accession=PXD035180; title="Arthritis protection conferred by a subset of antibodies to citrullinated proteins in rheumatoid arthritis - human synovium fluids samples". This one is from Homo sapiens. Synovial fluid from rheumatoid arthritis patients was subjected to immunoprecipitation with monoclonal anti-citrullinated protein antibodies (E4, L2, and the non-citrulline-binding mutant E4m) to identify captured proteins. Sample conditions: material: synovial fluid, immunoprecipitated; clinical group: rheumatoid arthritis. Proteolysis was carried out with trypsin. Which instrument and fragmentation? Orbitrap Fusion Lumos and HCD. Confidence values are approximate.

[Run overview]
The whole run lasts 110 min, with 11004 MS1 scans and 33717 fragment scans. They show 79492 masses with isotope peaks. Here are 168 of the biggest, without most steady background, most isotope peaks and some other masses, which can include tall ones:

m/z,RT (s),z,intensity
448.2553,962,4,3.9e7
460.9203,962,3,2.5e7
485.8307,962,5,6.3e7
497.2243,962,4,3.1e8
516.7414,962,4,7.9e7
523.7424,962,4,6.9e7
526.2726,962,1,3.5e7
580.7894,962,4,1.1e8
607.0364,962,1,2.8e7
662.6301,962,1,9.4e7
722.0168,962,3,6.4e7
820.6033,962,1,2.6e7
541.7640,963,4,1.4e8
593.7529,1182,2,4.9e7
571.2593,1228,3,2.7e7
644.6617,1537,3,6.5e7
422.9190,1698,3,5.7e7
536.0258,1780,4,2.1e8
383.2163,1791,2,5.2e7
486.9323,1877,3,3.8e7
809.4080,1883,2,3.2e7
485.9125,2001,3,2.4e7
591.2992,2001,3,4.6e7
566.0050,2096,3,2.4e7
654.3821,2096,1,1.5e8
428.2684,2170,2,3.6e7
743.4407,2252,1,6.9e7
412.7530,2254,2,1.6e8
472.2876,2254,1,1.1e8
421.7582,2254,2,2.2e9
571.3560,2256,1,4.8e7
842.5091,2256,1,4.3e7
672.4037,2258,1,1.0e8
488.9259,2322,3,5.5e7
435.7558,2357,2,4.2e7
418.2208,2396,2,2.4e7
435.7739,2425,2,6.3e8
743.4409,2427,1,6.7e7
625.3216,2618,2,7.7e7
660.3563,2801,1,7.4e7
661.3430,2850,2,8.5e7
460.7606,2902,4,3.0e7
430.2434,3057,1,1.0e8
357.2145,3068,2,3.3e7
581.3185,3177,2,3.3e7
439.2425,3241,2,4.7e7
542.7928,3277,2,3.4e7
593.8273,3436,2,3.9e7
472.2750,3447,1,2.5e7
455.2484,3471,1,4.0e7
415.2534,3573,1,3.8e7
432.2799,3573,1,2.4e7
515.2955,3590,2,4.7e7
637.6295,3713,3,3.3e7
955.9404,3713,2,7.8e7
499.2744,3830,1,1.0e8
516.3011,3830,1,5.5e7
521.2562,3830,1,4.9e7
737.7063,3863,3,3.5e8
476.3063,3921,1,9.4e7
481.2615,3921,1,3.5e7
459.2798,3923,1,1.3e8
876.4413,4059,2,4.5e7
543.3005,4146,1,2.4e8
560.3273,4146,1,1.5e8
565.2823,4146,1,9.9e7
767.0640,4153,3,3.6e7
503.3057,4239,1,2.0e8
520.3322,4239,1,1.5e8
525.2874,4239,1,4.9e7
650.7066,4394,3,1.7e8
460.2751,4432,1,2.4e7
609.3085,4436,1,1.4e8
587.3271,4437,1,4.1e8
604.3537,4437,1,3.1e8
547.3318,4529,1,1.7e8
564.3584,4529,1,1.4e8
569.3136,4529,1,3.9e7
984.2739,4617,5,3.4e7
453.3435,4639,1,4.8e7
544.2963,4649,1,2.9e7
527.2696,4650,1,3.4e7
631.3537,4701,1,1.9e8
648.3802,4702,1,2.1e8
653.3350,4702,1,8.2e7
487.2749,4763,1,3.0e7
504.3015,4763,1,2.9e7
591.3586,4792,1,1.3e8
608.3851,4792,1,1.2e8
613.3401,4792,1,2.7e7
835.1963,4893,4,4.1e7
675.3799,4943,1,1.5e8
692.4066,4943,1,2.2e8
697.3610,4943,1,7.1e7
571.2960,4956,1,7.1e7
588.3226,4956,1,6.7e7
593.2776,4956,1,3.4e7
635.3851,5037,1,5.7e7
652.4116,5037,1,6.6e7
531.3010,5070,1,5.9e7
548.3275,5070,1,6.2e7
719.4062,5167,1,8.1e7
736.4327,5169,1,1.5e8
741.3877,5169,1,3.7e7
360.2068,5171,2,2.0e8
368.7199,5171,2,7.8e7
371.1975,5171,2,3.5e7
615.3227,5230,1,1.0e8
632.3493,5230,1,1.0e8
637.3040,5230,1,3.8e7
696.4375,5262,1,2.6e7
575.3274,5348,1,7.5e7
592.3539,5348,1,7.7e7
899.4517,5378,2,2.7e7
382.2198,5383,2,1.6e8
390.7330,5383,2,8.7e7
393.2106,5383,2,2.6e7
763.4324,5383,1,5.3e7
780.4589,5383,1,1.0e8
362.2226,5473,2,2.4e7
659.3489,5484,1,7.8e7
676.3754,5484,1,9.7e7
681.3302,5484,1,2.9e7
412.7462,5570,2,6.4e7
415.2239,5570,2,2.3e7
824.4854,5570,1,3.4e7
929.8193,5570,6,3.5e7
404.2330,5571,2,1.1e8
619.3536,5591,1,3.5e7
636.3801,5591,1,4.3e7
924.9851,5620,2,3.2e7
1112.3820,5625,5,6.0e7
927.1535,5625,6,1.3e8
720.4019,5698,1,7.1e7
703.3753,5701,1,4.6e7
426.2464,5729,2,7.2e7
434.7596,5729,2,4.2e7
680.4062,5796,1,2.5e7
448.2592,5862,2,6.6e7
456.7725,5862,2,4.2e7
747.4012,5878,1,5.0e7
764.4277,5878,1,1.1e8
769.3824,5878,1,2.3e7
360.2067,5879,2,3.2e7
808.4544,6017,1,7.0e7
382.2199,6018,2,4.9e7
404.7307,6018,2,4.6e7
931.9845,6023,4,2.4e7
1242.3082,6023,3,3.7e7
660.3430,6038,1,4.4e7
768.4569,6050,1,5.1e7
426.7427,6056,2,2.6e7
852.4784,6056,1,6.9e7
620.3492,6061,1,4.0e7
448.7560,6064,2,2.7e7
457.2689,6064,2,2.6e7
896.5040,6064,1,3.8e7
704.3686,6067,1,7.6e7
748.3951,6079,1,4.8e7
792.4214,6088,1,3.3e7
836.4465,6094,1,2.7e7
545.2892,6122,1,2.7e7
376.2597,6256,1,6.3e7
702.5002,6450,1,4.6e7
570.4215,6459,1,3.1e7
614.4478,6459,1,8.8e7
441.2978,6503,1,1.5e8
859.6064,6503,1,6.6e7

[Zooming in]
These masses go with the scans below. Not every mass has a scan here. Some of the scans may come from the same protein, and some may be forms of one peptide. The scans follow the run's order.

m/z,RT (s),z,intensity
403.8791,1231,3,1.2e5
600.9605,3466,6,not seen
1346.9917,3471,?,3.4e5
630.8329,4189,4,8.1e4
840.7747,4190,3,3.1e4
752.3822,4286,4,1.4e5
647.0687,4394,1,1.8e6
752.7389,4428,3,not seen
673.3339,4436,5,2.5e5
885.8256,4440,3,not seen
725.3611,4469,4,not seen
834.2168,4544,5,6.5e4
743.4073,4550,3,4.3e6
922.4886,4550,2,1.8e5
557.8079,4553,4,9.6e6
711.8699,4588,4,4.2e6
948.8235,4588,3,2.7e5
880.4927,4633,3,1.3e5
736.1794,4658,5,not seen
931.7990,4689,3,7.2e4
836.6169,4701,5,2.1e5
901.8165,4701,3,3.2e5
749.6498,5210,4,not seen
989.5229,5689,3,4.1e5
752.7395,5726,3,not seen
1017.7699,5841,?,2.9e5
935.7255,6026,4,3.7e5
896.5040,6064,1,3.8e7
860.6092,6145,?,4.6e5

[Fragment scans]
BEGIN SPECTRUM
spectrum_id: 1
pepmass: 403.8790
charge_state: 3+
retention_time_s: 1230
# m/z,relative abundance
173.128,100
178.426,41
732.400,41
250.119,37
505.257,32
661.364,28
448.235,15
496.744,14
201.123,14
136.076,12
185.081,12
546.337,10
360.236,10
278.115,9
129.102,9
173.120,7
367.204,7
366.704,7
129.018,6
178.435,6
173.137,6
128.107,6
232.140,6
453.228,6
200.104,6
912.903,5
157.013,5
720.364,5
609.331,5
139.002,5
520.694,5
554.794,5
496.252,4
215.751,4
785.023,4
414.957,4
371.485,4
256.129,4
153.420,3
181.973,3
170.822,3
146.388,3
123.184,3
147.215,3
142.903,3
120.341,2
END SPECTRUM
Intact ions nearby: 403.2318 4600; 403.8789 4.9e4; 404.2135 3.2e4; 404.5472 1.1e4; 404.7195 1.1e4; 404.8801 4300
Marked peaks: y7+ 732.400, y6+ 661.364, y8++ 448.235, imm(Y) 136.076, y5+ 546.337, y3+ 360.236, y7++ 366.704, y2+ 232.140
Best match: GSIGYADSVKGR (confidence 99%)

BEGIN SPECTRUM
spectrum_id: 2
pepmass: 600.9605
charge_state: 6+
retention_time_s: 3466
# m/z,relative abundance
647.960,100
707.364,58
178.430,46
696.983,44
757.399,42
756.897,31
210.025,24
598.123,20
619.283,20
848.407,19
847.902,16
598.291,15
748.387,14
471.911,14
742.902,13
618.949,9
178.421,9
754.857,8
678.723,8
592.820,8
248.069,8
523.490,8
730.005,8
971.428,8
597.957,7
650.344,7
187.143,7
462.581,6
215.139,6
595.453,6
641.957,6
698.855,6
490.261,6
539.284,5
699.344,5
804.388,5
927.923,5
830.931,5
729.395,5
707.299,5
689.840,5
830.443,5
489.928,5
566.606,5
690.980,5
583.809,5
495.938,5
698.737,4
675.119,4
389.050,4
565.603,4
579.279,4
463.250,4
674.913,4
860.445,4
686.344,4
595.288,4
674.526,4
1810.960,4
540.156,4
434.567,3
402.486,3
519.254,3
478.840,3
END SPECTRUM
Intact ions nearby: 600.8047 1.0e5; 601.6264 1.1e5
Marked peaks: y16+++ 647.960, b12++ 707.364, y17+++ 696.983, b13++ isotope 757.399, b13++ 756.897, prec-NH3^6 598.123, y15+++ isotope 619.283, y14++ isotope 848.407, y14++ 847.902, prec-NH3^6 isotope 598.291, b13-NH3++ 748.387, b12+++ 471.911, y15+++ 618.949, y12++ 754.857, internal SC[+57.0215] 248.069, y18+++ 730.005, y16++ 971.428, prec-H2O^6 597.957, b11++ 650.344, a2+ 187.143, b2+ 215.139, b12-NH3++ 698.855, y4+ 539.284, y13++ 804.388, y15++ 927.923, y14+++ 565.603
Best match: LTVDKSRWQQGNVFSC[+57.0215]SVMHEALHNHYTQK (confidence 90%)

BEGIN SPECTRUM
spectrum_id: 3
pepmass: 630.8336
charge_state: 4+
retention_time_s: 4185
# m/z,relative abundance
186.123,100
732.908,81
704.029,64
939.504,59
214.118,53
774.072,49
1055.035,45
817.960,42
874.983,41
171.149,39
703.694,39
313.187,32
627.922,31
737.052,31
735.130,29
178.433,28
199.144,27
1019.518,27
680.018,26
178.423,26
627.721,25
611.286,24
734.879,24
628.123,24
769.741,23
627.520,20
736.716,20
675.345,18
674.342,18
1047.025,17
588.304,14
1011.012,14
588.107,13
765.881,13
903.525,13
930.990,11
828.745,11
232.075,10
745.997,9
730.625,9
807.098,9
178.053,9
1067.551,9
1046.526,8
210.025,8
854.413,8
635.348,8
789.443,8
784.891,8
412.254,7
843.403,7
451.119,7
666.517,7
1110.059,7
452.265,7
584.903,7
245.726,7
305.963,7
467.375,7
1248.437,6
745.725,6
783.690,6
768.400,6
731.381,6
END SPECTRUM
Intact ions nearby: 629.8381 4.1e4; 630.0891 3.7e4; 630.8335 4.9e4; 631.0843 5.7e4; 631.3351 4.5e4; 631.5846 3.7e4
Marked peaks: a2+ 186.123, y12++ 732.908, y18+++ isotope 704.029, y16++ 939.504, b2+ 214.118, y18++ 1055.035, y14++ 817.960, y15++ 874.983, internal VV-CO 171.149, y18+++ 703.694, b3+ 313.187, y19+++ isotope 737.052, internal VV 199.144, y17++ 1019.518, y17+++ 680.018, y20+++ 769.741, y19+++ 736.716, b19++ 1047.025, y17-NH3++ 1011.012, y7+ 903.525, y16-NH3++ 930.990, internal AC[+57.0215] 232.075, y18-NH3++ 1046.526, y13++ 789.443, b4+ 412.254, y7++ 452.265
Best match: NVVVAC[+57.0215]ENGLPVHLDQSIFRRP (confidence 99%)

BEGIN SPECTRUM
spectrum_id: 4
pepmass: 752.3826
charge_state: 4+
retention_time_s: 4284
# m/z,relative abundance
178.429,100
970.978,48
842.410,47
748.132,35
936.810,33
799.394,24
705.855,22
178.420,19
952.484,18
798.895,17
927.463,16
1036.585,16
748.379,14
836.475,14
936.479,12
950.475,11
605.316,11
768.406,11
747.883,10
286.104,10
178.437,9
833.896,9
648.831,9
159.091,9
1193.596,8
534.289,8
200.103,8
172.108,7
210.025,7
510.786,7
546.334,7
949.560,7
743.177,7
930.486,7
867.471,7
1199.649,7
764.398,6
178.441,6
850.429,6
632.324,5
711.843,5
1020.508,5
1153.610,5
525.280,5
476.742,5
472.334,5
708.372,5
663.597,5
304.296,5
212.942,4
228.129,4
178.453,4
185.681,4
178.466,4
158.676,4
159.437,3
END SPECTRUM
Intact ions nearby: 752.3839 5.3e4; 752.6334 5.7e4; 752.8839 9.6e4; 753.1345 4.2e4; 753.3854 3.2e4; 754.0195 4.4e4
Marked peaks: y19++ 970.978, y16++ 842.410, prec-NH3++++ 748.132, y27+++ isotope 936.810, y15++ isotope 799.394, y14++ 705.855, y9+ 952.484, y15++ 798.895, y18++ 927.463, prec-NH3++++ isotope 748.379, y27+++ 936.479, b9-NH3+ 950.475, y12++ 605.316, prec-H2O++++ 747.883, y16-NH3++ 833.896, y13++ 648.831, imm(W) 159.091, b12-NH3+ 1193.596, b2+ 200.103, a2+ 172.108, y5+ 546.334, b8-NH3+ 764.398, y20++ 1020.508, b11+ 1153.610, b10-NH3++ 525.280, y9++ 476.742
Best match: QAPGKGLEWVSGISWNSGSIGYADSVKGR (confidence 90%)

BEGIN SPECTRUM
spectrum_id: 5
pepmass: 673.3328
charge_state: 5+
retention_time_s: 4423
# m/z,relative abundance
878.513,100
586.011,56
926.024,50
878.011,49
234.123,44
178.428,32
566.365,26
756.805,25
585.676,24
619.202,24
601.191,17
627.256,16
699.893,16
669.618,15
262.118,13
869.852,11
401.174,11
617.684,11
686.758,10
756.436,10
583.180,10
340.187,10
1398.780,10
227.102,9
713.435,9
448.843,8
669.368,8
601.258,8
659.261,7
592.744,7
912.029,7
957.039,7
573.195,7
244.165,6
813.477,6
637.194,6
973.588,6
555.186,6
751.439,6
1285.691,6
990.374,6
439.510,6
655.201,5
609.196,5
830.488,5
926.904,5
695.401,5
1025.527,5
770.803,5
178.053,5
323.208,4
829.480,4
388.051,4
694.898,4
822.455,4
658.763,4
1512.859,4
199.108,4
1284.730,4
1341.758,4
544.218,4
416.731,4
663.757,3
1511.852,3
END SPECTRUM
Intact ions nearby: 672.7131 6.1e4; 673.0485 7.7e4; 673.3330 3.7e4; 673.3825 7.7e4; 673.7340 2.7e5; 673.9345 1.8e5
Marked peaks: y17++ 926.024, y5+ 566.365, b13++ 756.805, y13++ 699.893, b15++ 869.852, y17+++ 617.684, y14++ 756.436, internal PEL 340.187, y13+ 1398.780, y6+ 713.435, b11+++ 448.843, b10++ 592.744, y2+ 244.165, y8+ 973.588, b8+ 990.374, internal PPK 323.208, y14+ isotope 1512.859, y11+ 1284.730, y12+ 1341.758, b9++ 544.218, b11-H2O++ 663.757, y14+ 1511.852
Best match: SC[+57.0215]DKTHTC[+57.0215]PPC[+57.0215]PAPELLGGPS[+27.9949]VFLFPPKPK (confidence 40%)

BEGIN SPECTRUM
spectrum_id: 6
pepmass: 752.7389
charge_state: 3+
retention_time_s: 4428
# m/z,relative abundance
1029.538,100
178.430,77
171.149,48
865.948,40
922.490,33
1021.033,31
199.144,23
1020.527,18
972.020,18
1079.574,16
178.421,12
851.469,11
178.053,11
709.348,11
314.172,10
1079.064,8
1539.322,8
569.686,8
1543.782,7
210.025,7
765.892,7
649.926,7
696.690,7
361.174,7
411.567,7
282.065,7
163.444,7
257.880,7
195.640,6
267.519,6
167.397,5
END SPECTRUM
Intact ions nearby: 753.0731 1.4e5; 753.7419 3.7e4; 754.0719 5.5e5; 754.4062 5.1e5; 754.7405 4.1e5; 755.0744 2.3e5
Marked peaks: y17++ 1029.538, a2+ 171.149, y14++ 865.948, y15++ 922.490, y17-NH3++ 1021.033, b2+ 199.144, y8-NH3+ 1020.527, y16++ 972.020, y18++ isotope 1079.574, y7+ 851.469, y11++ 709.348, b3+ 314.172, y18++ 1079.064, y12++ 765.892
Best match: VVS[+27.9949]VLTVLHQDWLNGKEYK (confidence 40%)

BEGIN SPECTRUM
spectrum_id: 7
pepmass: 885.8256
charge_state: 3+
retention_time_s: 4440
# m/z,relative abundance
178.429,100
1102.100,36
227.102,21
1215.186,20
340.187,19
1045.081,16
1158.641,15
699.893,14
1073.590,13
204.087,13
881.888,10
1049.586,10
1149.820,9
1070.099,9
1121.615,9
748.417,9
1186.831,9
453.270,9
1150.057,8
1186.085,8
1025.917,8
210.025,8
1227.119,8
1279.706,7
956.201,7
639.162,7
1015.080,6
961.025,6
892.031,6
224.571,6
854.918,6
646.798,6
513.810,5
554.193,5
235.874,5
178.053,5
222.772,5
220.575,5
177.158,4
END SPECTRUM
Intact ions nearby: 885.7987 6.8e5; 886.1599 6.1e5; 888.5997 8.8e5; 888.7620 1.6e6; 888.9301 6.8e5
Marked peaks: y20++ 1102.100, b2+ 227.102, y22++ 1215.186, b3+ 340.187, y18++ 1045.081, y21++ 1158.641, y12++ 699.893, y19++ 1073.590, y20-CH4SO++ 1070.099, b4+ 453.270, y23++ 1279.706
Best match: PELLGGPSVFLFPPKPKDTLM[+15.9949]ISR (confidence 70%); PELLGGPSVFIFPPKPKDTLM[+15.9949]ISR (confidence 15%)

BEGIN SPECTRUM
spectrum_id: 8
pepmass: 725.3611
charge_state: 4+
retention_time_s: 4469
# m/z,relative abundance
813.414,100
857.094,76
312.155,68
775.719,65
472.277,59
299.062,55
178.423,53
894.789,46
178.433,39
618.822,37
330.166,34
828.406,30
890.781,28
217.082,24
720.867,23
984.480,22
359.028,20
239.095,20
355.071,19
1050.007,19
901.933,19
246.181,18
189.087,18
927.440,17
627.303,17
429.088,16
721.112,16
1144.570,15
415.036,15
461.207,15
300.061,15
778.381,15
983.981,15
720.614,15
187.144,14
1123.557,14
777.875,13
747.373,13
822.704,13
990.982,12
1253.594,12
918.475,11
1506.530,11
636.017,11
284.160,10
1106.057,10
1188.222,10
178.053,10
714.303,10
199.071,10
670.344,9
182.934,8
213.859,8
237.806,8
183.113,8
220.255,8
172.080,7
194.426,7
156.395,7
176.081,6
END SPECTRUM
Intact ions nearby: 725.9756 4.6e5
Marked peaks: y22+++ 813.414, y23+++ 857.094, b3-H2O+ 312.155, y21+++ 775.719, y4+ 472.277, y24+++ 894.789, b3+ 330.166, y15++ 828.406, b2+ 217.082, prec-H2O++++ 720.867, y2+ 246.181, a2+ 189.087, y11++ 627.303, prec-NH3++++ 721.112, b10+ 1144.570, b4+ 461.207, y14++ isotope 778.381, y14++ 777.875, y18++ 990.982, y11+ 1253.594, b8+ 918.475, b2-H2O+ 199.071
Best match: DTLMISRTPEVTCVVVDVSHEDPEVK (confidence 90%)

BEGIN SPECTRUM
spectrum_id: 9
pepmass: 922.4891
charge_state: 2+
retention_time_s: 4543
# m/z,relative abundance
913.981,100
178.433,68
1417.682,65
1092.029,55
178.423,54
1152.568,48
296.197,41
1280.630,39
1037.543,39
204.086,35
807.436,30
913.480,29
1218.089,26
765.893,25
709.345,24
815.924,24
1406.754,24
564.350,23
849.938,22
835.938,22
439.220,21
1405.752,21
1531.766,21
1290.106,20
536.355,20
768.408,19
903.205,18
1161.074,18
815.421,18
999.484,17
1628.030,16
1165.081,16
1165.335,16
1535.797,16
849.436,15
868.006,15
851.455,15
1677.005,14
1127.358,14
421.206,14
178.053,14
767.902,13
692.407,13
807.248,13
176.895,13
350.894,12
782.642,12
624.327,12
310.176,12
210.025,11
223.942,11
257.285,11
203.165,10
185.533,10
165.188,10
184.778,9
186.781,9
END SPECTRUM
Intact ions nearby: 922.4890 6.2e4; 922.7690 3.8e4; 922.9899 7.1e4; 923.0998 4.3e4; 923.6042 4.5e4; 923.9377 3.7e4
Marked peaks: prec-NH3++ 913.981, y11+ 1417.682, y9+ 1152.568, b3-H2O+ 296.197, y10+ 1280.630, y8+ 1037.543, b7+ 807.436, prec-H2O++ 913.480, y12++ 765.893, y11++ 709.345, y13++ isotope 815.924, b12+ isotope 1406.754, b5+ 564.350, b14++ isotope 849.938, y3+ 439.220, b12+ 1405.752, a5+ 536.355, b13++ isotope 768.408, y13++ 815.421, b14++ 849.436, y7+ 851.455, y3-H2O+ 421.206, b13++ 767.902, b6+ 692.407, y5+ 624.327, y2+ 310.176
Best match: LTVLHQDWLNGKEYK (confidence 99%)

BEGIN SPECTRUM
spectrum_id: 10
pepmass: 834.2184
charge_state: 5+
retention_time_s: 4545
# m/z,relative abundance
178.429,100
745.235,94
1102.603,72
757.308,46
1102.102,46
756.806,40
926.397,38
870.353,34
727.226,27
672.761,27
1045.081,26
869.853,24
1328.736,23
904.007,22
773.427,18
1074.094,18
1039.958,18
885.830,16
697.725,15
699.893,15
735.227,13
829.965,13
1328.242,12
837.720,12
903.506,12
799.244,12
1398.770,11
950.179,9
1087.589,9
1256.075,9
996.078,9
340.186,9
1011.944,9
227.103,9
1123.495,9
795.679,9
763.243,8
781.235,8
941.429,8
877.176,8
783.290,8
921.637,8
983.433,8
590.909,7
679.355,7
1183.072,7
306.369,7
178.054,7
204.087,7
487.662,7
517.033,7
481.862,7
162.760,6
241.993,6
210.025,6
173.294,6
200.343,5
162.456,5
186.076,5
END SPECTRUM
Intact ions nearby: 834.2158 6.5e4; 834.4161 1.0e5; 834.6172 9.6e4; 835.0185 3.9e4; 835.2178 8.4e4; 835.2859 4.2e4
Marked peaks: y20++ isotope 1102.603, b13++ isotope 757.308, y20++ 1102.102, b13++ 756.806, b16++ 926.397, b15++ isotope 870.353, b11++ 672.761, y18++ 1045.081, b15++ 869.853, y24++ isotope 1328.736, y15++ isotope 904.007, y13++ 773.427, b19++ 1039.958, y24+++ 885.830, y12++ 699.893, y14++ 829.965, y24++ 1328.242, y15++ 903.506, y12+ 1398.770, internal PEL 340.186, b21-NH3++ 1123.495
Best match: SC[+57.0215]DKTHTC[+57.0215]PPC[+57.0215]PAPELLGGPSVFLFPPKPKDTLM[+15.9949]ISR (confidence 90%)

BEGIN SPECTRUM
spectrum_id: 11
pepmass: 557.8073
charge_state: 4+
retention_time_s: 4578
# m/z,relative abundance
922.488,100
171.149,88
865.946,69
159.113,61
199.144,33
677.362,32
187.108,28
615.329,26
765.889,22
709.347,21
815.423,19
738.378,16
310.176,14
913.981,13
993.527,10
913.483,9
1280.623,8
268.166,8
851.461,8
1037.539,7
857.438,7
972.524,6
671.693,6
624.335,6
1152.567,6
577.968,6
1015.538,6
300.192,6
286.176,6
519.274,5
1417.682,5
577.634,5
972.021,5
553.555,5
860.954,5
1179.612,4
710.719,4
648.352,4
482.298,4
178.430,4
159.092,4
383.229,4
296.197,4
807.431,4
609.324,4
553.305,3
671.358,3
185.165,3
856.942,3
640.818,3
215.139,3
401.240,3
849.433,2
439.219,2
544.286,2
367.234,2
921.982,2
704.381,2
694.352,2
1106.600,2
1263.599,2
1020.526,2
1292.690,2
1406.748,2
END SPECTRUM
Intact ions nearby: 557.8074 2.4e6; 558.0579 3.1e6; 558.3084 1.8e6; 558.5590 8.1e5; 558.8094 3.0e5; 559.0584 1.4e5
Compared with scan 9, the neutral mass is about 384.24 Da heavier. Recurring here: that scan's y7+, y8+, y9+, y10+, y11+, y11++, y12++ and y13++.
Marked peaks: y15++ 922.488, a2+ 171.149, y14++ 865.946, internal VS-CO 159.113, b2+ 199.144, y17+++ 677.362, internal VS 187.108, y15+++ 615.329, y12++ 765.889, y11++ 709.347, y13++ 815.423, y6+ 738.378, y2+ 310.176, y15-NH3++ 913.981, y15-H2O++ 913.483, y10+ 1280.623, b3-H2O+ 268.166, y7+ 851.461, y8+ 1037.539, y14-NH3++ 857.438, y16++ isotope 972.524, y5+ 624.335, y9+ 1152.567, y14+++ isotope 577.968, y17++ 1015.538, internal SVL 300.192, b3+ 286.176, y8++ 519.274, y11+ 1417.682, y14+++ 577.634, y16++ 972.021, prec-NH3++++ 553.555, y16+++ 648.352, imm(W) 159.092, prec-H2O++++ 553.305, y14-H2O++ 856.942, y10++ 640.818, internal LT 215.139, internal SVLT 401.240, y3+ 439.219, b4-H2O+ 367.234, y10-NH3+ 1263.599
Best match: VVSVLTVLHQDWLNGKEYK (confidence 99%)

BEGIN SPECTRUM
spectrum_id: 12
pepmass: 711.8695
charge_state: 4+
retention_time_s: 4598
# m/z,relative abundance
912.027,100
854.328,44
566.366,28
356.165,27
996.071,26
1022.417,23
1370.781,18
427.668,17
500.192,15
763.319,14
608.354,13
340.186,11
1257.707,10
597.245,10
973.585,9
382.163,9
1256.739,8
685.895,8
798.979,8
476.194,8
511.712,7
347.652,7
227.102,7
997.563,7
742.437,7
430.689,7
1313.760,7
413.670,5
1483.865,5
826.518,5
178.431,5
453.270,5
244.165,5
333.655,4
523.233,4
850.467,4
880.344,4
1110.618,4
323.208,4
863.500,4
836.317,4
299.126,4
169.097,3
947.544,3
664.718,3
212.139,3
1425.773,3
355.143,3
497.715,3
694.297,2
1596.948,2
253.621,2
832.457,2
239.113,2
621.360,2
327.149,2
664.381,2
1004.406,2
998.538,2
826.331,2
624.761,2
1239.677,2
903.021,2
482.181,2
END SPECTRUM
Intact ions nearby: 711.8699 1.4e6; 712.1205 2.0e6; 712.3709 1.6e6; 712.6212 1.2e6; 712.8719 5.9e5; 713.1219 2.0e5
Marked peaks: y17++ 912.027, b7+ 854.328, y5+ 566.366, y19++ 996.071, b9+ 1022.417, y13+ 1370.781, b7++ 427.668, b4+ 500.192, y17+++ 608.354, internal PEL 340.186, b5+ 597.245, y8+ 973.585, y11+ 1256.739, y13++ 685.895, y15++ 798.979, b8++ 476.194, b9++ 511.712, b6++ 347.652, internal PE 227.102, y14++ 742.437, y12+ 1313.760, y14+ 1483.865, y7+ 826.518, internal PELL 453.270, y2+ 244.165, internal PPC[+57.0215]PA 523.233, internal PPK 323.208, y16++ 863.500, b7-H2O+ 836.317, b5++ 299.126, internal PA 169.097, y18++ 947.544, y19+++ isotope 664.718, internal C[+57.0215]PP 355.143, b6+ 694.297, y15+ 1596.948, b2+ 239.113, internal PAPELL 621.360, y19+++ 664.381, b9-H2O+ 1004.406, a7+ 826.331, b11++ 624.761, y17-H2O++ 903.021, b4-H2O+ 482.181
Best match: THTC[+57.0215]PPC[+57.0215]PAPELLGGPSVFLFPPKPK (confidence 98%)

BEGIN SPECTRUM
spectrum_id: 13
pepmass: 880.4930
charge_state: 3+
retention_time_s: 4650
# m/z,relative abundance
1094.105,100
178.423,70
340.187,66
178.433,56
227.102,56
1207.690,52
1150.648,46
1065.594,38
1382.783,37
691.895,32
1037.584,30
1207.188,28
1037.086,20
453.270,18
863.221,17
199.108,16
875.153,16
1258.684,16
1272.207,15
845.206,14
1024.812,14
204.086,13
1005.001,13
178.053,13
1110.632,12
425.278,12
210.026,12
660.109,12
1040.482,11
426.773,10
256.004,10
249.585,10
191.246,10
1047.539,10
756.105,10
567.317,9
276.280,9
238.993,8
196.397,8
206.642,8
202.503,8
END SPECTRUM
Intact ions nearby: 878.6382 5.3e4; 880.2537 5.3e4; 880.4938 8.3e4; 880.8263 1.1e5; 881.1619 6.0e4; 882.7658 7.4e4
Marked peaks: y20++ 1094.105, b3+ 340.187, b2+ 227.102, y22++ isotope 1207.690, y21++ 1150.648, y19++ 1065.594, y12+ 1382.783, y12++ 691.895, y18++ isotope 1037.584, y22++ 1207.188, y18++ 1037.086, b4+ 453.270, a2+ 199.108, a4+ 425.278, b6+ 567.317
Best match: PELLGGPSVFLFPPKPKDTLMISR (confidence 75%); PELLGGPSVFIFPPKPKDTLMISR (confidence 15%)

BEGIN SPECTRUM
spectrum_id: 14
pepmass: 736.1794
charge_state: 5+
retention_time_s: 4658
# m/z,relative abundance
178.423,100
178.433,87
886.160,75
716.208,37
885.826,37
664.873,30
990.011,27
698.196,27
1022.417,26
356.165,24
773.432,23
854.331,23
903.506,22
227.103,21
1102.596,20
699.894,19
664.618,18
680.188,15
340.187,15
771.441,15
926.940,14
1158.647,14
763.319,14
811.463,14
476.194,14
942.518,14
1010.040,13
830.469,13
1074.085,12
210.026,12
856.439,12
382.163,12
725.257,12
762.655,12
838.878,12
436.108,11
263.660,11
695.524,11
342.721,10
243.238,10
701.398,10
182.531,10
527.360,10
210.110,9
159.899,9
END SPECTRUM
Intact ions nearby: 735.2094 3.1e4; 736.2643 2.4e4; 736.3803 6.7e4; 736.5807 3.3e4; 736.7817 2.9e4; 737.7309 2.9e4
Relative to scan 10, the neutral mass is about 490.19 Da lighter. Shared peaks include scan 10's y12++, y13++, y15++ and y24+++.
Marked peaks: y24+++ isotope 886.160, y24+++ 885.826, b9+ 1022.417, y13++ 773.432, b7+ 854.331, y15++ 903.506, y12++ 699.894, y21++ 1158.647, b8++ 476.194
Best match: THTC[+57.0215]PPC[+57.0215]PAPELLGGPSVFLFPPKPKDTLM[+15.9949]ISR (confidence 60%)

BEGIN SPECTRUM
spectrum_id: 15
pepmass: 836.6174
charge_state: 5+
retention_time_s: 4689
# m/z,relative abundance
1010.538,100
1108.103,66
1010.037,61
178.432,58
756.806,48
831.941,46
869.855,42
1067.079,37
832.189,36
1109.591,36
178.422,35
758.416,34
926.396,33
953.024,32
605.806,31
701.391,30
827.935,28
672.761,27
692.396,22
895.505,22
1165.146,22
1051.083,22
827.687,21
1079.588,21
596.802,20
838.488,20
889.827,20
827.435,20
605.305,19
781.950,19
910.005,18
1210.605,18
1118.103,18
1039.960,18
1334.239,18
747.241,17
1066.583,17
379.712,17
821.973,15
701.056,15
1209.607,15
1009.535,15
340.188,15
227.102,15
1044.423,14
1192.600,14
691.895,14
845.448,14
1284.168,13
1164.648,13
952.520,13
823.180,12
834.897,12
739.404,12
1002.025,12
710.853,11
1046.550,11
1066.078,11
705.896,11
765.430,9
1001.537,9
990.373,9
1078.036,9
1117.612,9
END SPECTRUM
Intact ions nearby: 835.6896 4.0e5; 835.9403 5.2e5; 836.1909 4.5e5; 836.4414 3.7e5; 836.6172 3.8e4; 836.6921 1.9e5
Marked peaks: y20++ 1108.103, b13++ 756.806, b15++ 869.855, b16++ 926.396, y18+++ isotope 701.391, b11++ 672.761, y12++ isotope 692.396, y15++ 895.505, y21++ isotope 1165.146, y18++ 1051.083, y19++ 1079.588, y24+++ 889.827, b19++ 1039.960, y24++ 1334.239, y14++ 821.973, y18+++ 701.056, internal PEL 340.188, y12++ 691.895, y21++ 1164.648, y13++ 765.430, b8+ 990.373
Best match: SC[+57.0215]DKTHTC[+57.0215]PPC[+57.0215]PAPELLGGPS[+27.9949]VFLFPPKPKDTLMISR (confidence 40%)

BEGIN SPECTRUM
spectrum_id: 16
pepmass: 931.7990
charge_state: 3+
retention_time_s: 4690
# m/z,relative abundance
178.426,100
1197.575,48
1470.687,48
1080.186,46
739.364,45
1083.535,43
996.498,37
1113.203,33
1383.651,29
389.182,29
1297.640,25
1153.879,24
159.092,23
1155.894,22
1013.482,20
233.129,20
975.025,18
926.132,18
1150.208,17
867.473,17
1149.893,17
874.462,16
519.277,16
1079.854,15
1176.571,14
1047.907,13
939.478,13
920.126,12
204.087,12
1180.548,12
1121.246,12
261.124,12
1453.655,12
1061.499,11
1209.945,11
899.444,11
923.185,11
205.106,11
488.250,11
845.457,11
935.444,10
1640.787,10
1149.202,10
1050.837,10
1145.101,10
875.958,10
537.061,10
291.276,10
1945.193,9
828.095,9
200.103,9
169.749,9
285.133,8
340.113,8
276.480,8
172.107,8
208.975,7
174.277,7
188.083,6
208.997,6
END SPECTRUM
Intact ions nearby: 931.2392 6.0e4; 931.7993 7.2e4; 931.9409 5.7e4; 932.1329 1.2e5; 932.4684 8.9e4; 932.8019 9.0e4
Marked peaks: y12+ 1197.575, y14+ 1470.687, y7+ 739.364, y11+ 1083.535, y10+ 996.498, y13+ 1383.651, y25++ 1297.640, imm(W) 159.092, b5-NH3++ 233.129, prec-NH3+++ 926.132, y5+ 519.277, y9+ 939.478, y12-NH3+ 1180.548, y14-NH3+ 1453.655, b17++ 899.444, y16+ 1640.787, b2+ 200.103, a2+ 172.107
Best match: QAPGKGLEWVSGISWNSGSIGYADSVK (confidence 90%)

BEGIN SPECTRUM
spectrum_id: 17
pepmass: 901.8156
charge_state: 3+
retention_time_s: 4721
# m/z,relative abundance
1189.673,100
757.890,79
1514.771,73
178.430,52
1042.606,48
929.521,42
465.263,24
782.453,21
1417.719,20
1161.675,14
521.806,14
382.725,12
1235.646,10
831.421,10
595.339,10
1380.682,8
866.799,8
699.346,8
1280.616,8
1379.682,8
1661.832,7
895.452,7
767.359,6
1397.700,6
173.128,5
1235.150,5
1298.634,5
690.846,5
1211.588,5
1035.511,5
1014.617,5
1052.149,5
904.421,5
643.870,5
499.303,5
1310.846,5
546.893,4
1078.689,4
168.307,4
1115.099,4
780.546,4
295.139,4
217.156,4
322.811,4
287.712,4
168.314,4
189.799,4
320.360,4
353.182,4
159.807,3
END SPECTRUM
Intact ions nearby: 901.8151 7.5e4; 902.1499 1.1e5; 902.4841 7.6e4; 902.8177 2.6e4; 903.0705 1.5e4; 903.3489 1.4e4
Marked peaks: b11+ 1189.673, y15++ 757.890, y15+ 1514.771, b10+ 1042.606, b9+ 929.521, b9++ 465.263, b8+ 782.453, y14+ 1417.719, a11+ 1161.675, b10++ 521.806, b8-H2O++ 382.725, b24-NH3++ 1235.646, y16++ 831.421, b11++ 595.339, y16+ 1661.832, b24-H2O++ 1235.150, a10+ 1014.617, b12++ 643.870, b5+ 499.303, y2+ 217.156
Best match: RTVAAPSVFIFPPSDEQLKSGTASVV (confidence 90%)

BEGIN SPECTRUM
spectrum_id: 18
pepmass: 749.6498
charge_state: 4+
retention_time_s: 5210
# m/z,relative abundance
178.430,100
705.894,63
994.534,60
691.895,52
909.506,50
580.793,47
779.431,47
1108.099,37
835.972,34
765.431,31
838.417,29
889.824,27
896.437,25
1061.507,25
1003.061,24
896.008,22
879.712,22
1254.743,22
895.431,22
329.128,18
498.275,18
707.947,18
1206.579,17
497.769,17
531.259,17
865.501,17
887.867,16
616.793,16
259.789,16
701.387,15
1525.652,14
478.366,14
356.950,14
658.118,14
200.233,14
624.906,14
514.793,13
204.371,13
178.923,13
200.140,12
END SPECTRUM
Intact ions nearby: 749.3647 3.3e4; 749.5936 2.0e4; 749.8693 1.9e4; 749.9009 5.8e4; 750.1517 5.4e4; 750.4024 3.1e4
Marked peaks: y12++ 705.894, b19-NH3++ 994.534, y15++ 909.506, y13++ 779.431, y20++ 1108.099, y14++ 835.972, b8+ 838.417, y24+++ 889.824, b9+ isotope 896.437, b11-H2O+ 1061.507, b9+ 895.431, b3+ 329.128
Best match: C[+57.0215]PAPELLGGPSVFLFPPKPKDTLMIS[+27.9949]R (confidence 20%); C[+57.0215]PAPELLGGPSVFLFPPKPKDT[+27.9949]LMISR (confidence 10%); C[+57.0215]PAPELLGGPSVFLFPPK[+27.9949]PKDTLMISR (confidence 5%)

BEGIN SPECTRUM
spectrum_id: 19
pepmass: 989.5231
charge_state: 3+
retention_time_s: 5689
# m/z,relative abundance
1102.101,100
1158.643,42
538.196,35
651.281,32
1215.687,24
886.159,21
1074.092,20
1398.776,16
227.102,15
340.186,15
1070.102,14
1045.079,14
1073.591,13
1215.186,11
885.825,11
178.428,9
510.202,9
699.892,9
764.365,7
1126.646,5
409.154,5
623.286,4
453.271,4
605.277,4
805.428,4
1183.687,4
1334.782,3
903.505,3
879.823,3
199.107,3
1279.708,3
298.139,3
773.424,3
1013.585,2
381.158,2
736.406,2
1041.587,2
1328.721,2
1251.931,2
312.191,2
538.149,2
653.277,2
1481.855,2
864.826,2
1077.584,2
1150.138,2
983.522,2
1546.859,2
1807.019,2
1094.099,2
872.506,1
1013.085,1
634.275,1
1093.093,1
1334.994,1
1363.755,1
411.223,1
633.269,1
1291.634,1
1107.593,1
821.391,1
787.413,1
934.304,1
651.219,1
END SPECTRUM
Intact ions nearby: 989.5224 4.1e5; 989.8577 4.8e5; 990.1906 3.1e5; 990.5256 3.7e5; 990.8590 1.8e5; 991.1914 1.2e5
Marked peaks: y20++ 1102.101, y21++ 1158.643, b5+ 538.196, b6+ 651.281, y22++ isotope 1215.687, y24+++ isotope 886.159, y19++ isotope 1074.092, y12+ 1398.776, internal PE 227.102, internal PEL 340.186, y20-CH4SO++ 1070.102, y18++ 1045.079, y19++ 1073.591, y22++ 1215.186, y24+++ 885.825, a5+ 510.202, y12++ 699.892, b7+ 764.365, y21-CH4SO++ 1126.646, b4+ 409.154, a6+ 623.286, internal PELL 453.271, y12-CH4SO+ 1334.782, y15++ 903.505, internal PE-CO 199.107, y23++ 1279.708, internal APE 298.139, y13++ 773.424, y18-CH4SO++ isotope 1013.585, a4+ 381.158, y6+ 736.406, y19-CH4SO++ 1041.587, y13-CH4SO+ 1481.855, y21-NH3++ 1150.138, prec-H2O+++ 983.522, y18-CH4SO++ 1013.085, y20-H2O++ 1093.093, y25++ 1363.755, internal APEL 411.223, b6-H2O+ 633.269, b8+ 821.391
Best match: C[+39.9949]PAPELLGGPSVFLFPPKPKDTLM[+15.9949]ISR (confidence 40%)

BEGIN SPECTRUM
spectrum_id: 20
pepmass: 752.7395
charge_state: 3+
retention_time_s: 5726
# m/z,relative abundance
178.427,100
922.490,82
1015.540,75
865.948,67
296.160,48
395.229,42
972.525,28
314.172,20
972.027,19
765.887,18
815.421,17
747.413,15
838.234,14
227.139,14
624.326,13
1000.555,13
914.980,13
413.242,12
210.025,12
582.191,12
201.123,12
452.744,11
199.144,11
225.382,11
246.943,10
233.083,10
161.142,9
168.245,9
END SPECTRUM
Marked peaks: y15++ 922.490, y17++ 1015.540, y14++ 865.948, b3-H2O+ 296.160, b4-H2O+ 395.229, y16++ isotope 972.525, b3+ 314.172, y16++ 972.027, y12++ 765.887, y13++ 815.421, b2+ 227.139, y5+ 624.326, b4+ 413.242, internal TV 201.123, a2+ 199.144
Best match: [+27.9949]-VVSVLTVLHQDWLNGKEYK (confidence 35%)

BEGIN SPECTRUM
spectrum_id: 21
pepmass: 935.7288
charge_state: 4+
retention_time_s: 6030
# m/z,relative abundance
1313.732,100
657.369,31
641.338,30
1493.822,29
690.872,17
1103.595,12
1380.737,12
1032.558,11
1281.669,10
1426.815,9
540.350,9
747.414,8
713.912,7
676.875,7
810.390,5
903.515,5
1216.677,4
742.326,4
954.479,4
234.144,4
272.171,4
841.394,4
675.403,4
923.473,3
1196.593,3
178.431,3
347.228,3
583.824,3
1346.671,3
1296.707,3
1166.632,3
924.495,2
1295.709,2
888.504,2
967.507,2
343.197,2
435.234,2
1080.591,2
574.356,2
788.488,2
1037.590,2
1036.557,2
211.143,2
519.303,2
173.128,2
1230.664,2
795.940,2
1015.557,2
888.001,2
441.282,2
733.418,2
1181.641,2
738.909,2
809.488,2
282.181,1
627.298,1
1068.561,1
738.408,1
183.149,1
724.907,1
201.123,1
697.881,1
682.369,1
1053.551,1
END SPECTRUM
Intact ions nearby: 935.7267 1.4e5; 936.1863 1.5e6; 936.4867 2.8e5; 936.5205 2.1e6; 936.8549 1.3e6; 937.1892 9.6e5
Marked peaks: none made
Best match: not identified

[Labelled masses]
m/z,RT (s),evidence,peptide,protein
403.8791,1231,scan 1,GSIGYADSVKGR,IGHV3-9
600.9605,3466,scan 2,LTVDKSRWQQGNVFSC[+57.0215]SVMHEALHNHYTQK,Immunoglobulin gamma-1 heavy chain (P0DOX5) (or a close relative)
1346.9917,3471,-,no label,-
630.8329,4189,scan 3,NVVVAC[+57.0215]ENGLPVHLDQSIFRRP,ANG
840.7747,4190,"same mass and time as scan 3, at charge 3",NVVVAC[+57.0215]ENGLPVHLDQSIFRRP,ANG
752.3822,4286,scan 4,QAPGKGLEWVSGISWNSGSIGYADSVKGR,IGHV3-9
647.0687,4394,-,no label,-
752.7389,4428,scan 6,VVS[+27.9949]VLTVLHQDWLNGKEYK (only a guess),"Immunoglobulin gamma-1 heavy chain (P0DOX5) (or a close relative), if the peptide is right"
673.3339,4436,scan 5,SC[+57.0215]DKTHTC[+57.0215]PPC[+57.0215]PAPELLGGPS[+27.9949]VFLFPPKPK (only a guess),"Immunoglobulin gamma-1 heavy chain (P0DOX5) (or a close relative), if the peptide is right"
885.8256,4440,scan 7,PELLGGPSVFLFPPKPKDTLM[+15.9949]ISR (I or L uncertain),Immunoglobulin gamma-1 heavy chain (P0DOX5) (or a close relative)
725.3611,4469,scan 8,DTLMISRTPEVTCVVVDVSHEDPEVK,Immunoglobulin gamma-1 heavy chain (P0DOX5) (or a close relative)
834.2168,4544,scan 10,SC[+57.0215]DKTHTC[+57.0215]PPC[+57.0215]PAPELLGGPSVFLFPPKPKDTLM[+15.9949]ISR,Immunoglobulin gamma-1 heavy chain (P0DOX5) (or a close relative)
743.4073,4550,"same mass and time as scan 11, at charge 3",VVSVLTVLHQDWLNGKEYK,Immunoglobulin gamma-1 heavy chain (P0DOX5) (or a close relative)
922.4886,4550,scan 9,LTVLHQDWLNGKEYK,Immunoglobulin gamma-1 heavy chain (P0DOX5) (or a close relative)
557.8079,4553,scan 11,VVSVLTVLHQDWLNGKEYK,Immunoglobulin gamma-1 heavy chain (P0DOX5) (or a close relative)
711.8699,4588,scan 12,THTC[+57.0215]PPC[+57.0215]PAPELLGGPSVFLFPPKPK,Immunoglobulin gamma-1 heavy chain (P0DOX5) (or a close relative)
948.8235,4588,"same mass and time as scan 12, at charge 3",THTC[+57.0215]PPC[+57.0215]PAPELLGGPSVFLFPPKPK,Immunoglobulin gamma-1 heavy chain (P0DOX5) (or a close relative)
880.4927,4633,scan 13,PELLGGPSVFLFPPKPKDTLMISR (I or L uncertain),Immunoglobulin gamma-1 heavy chain (P0DOX5) (or a close relative)
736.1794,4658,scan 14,THTC[+57.0215]PPC[+57.0215]PAPELLGGPSVFLFPPKPKDTLM[+15.9949]ISR (uncertain),"Immunoglobulin gamma-1 heavy chain (P0DOX5) (or a close relative), if the peptide is right"
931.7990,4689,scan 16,QAPGKGLEWVSGISWNSGSIGYADSVK,IGHV3-9
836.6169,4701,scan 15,SC[+57.0215]DKTHTC[+57.0215]PPC[+57.0215]PAPELLGGPS[+27.9949]VFLFPPKPKDTLMISR (only a guess),"Immunoglobulin gamma-1 heavy chain (P0DOX5) (or a close relative), if the peptide is right"
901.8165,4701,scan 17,RTVAAPSVFIFPPSDEQLKSGTASVV,IGKC
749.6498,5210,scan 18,C[+57.0215]PAPELLGGPSVFLFPPKPKDTLMIS[+27.9949]R (only a guess),"Immunoglobulin gamma-1 heavy chain (P0DOX5) (or a close relative), if the peptide is right"
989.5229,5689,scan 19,C[+39.9949]PAPELLGGPSVFLFPPKPKDTLM[+15.9949]ISR (only a guess),"Immunoglobulin gamma-1 heavy chain (P0DOX5) (or a close relative), if the peptide is right"
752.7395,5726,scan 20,[+27.9949]-VVSVLTVLHQDWLNGKEYK (only a guess),"Immunoglobulin gamma-1 heavy chain (P0DOX5) (or a close relative), if the peptide is right"
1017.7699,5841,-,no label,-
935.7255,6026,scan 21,no label,-
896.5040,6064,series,"probably an ethoxylated polymer, in a series 44.026 Da apart in neutral mass",-
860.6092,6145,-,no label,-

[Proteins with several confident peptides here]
- Scans 1, 4 and 16: 3 peptides of Immunoglobulin heavy variable 3-9 (IGHV3-9, P01782). These scans cover residues 58-86 of its 118 residues.
- Scans 2, 7, 8, 9, 10, 11, 12 and 13: 7 peptides of Immunoglobulin gamma-1 heavy chain (P0DOX5). These scans cover residues 221-276, 304-322 and 412-441 of its 449 residues. Each could also come from a close relative. Scans 5, 6, 14, 15, 18, 19 and 20 may belong here too.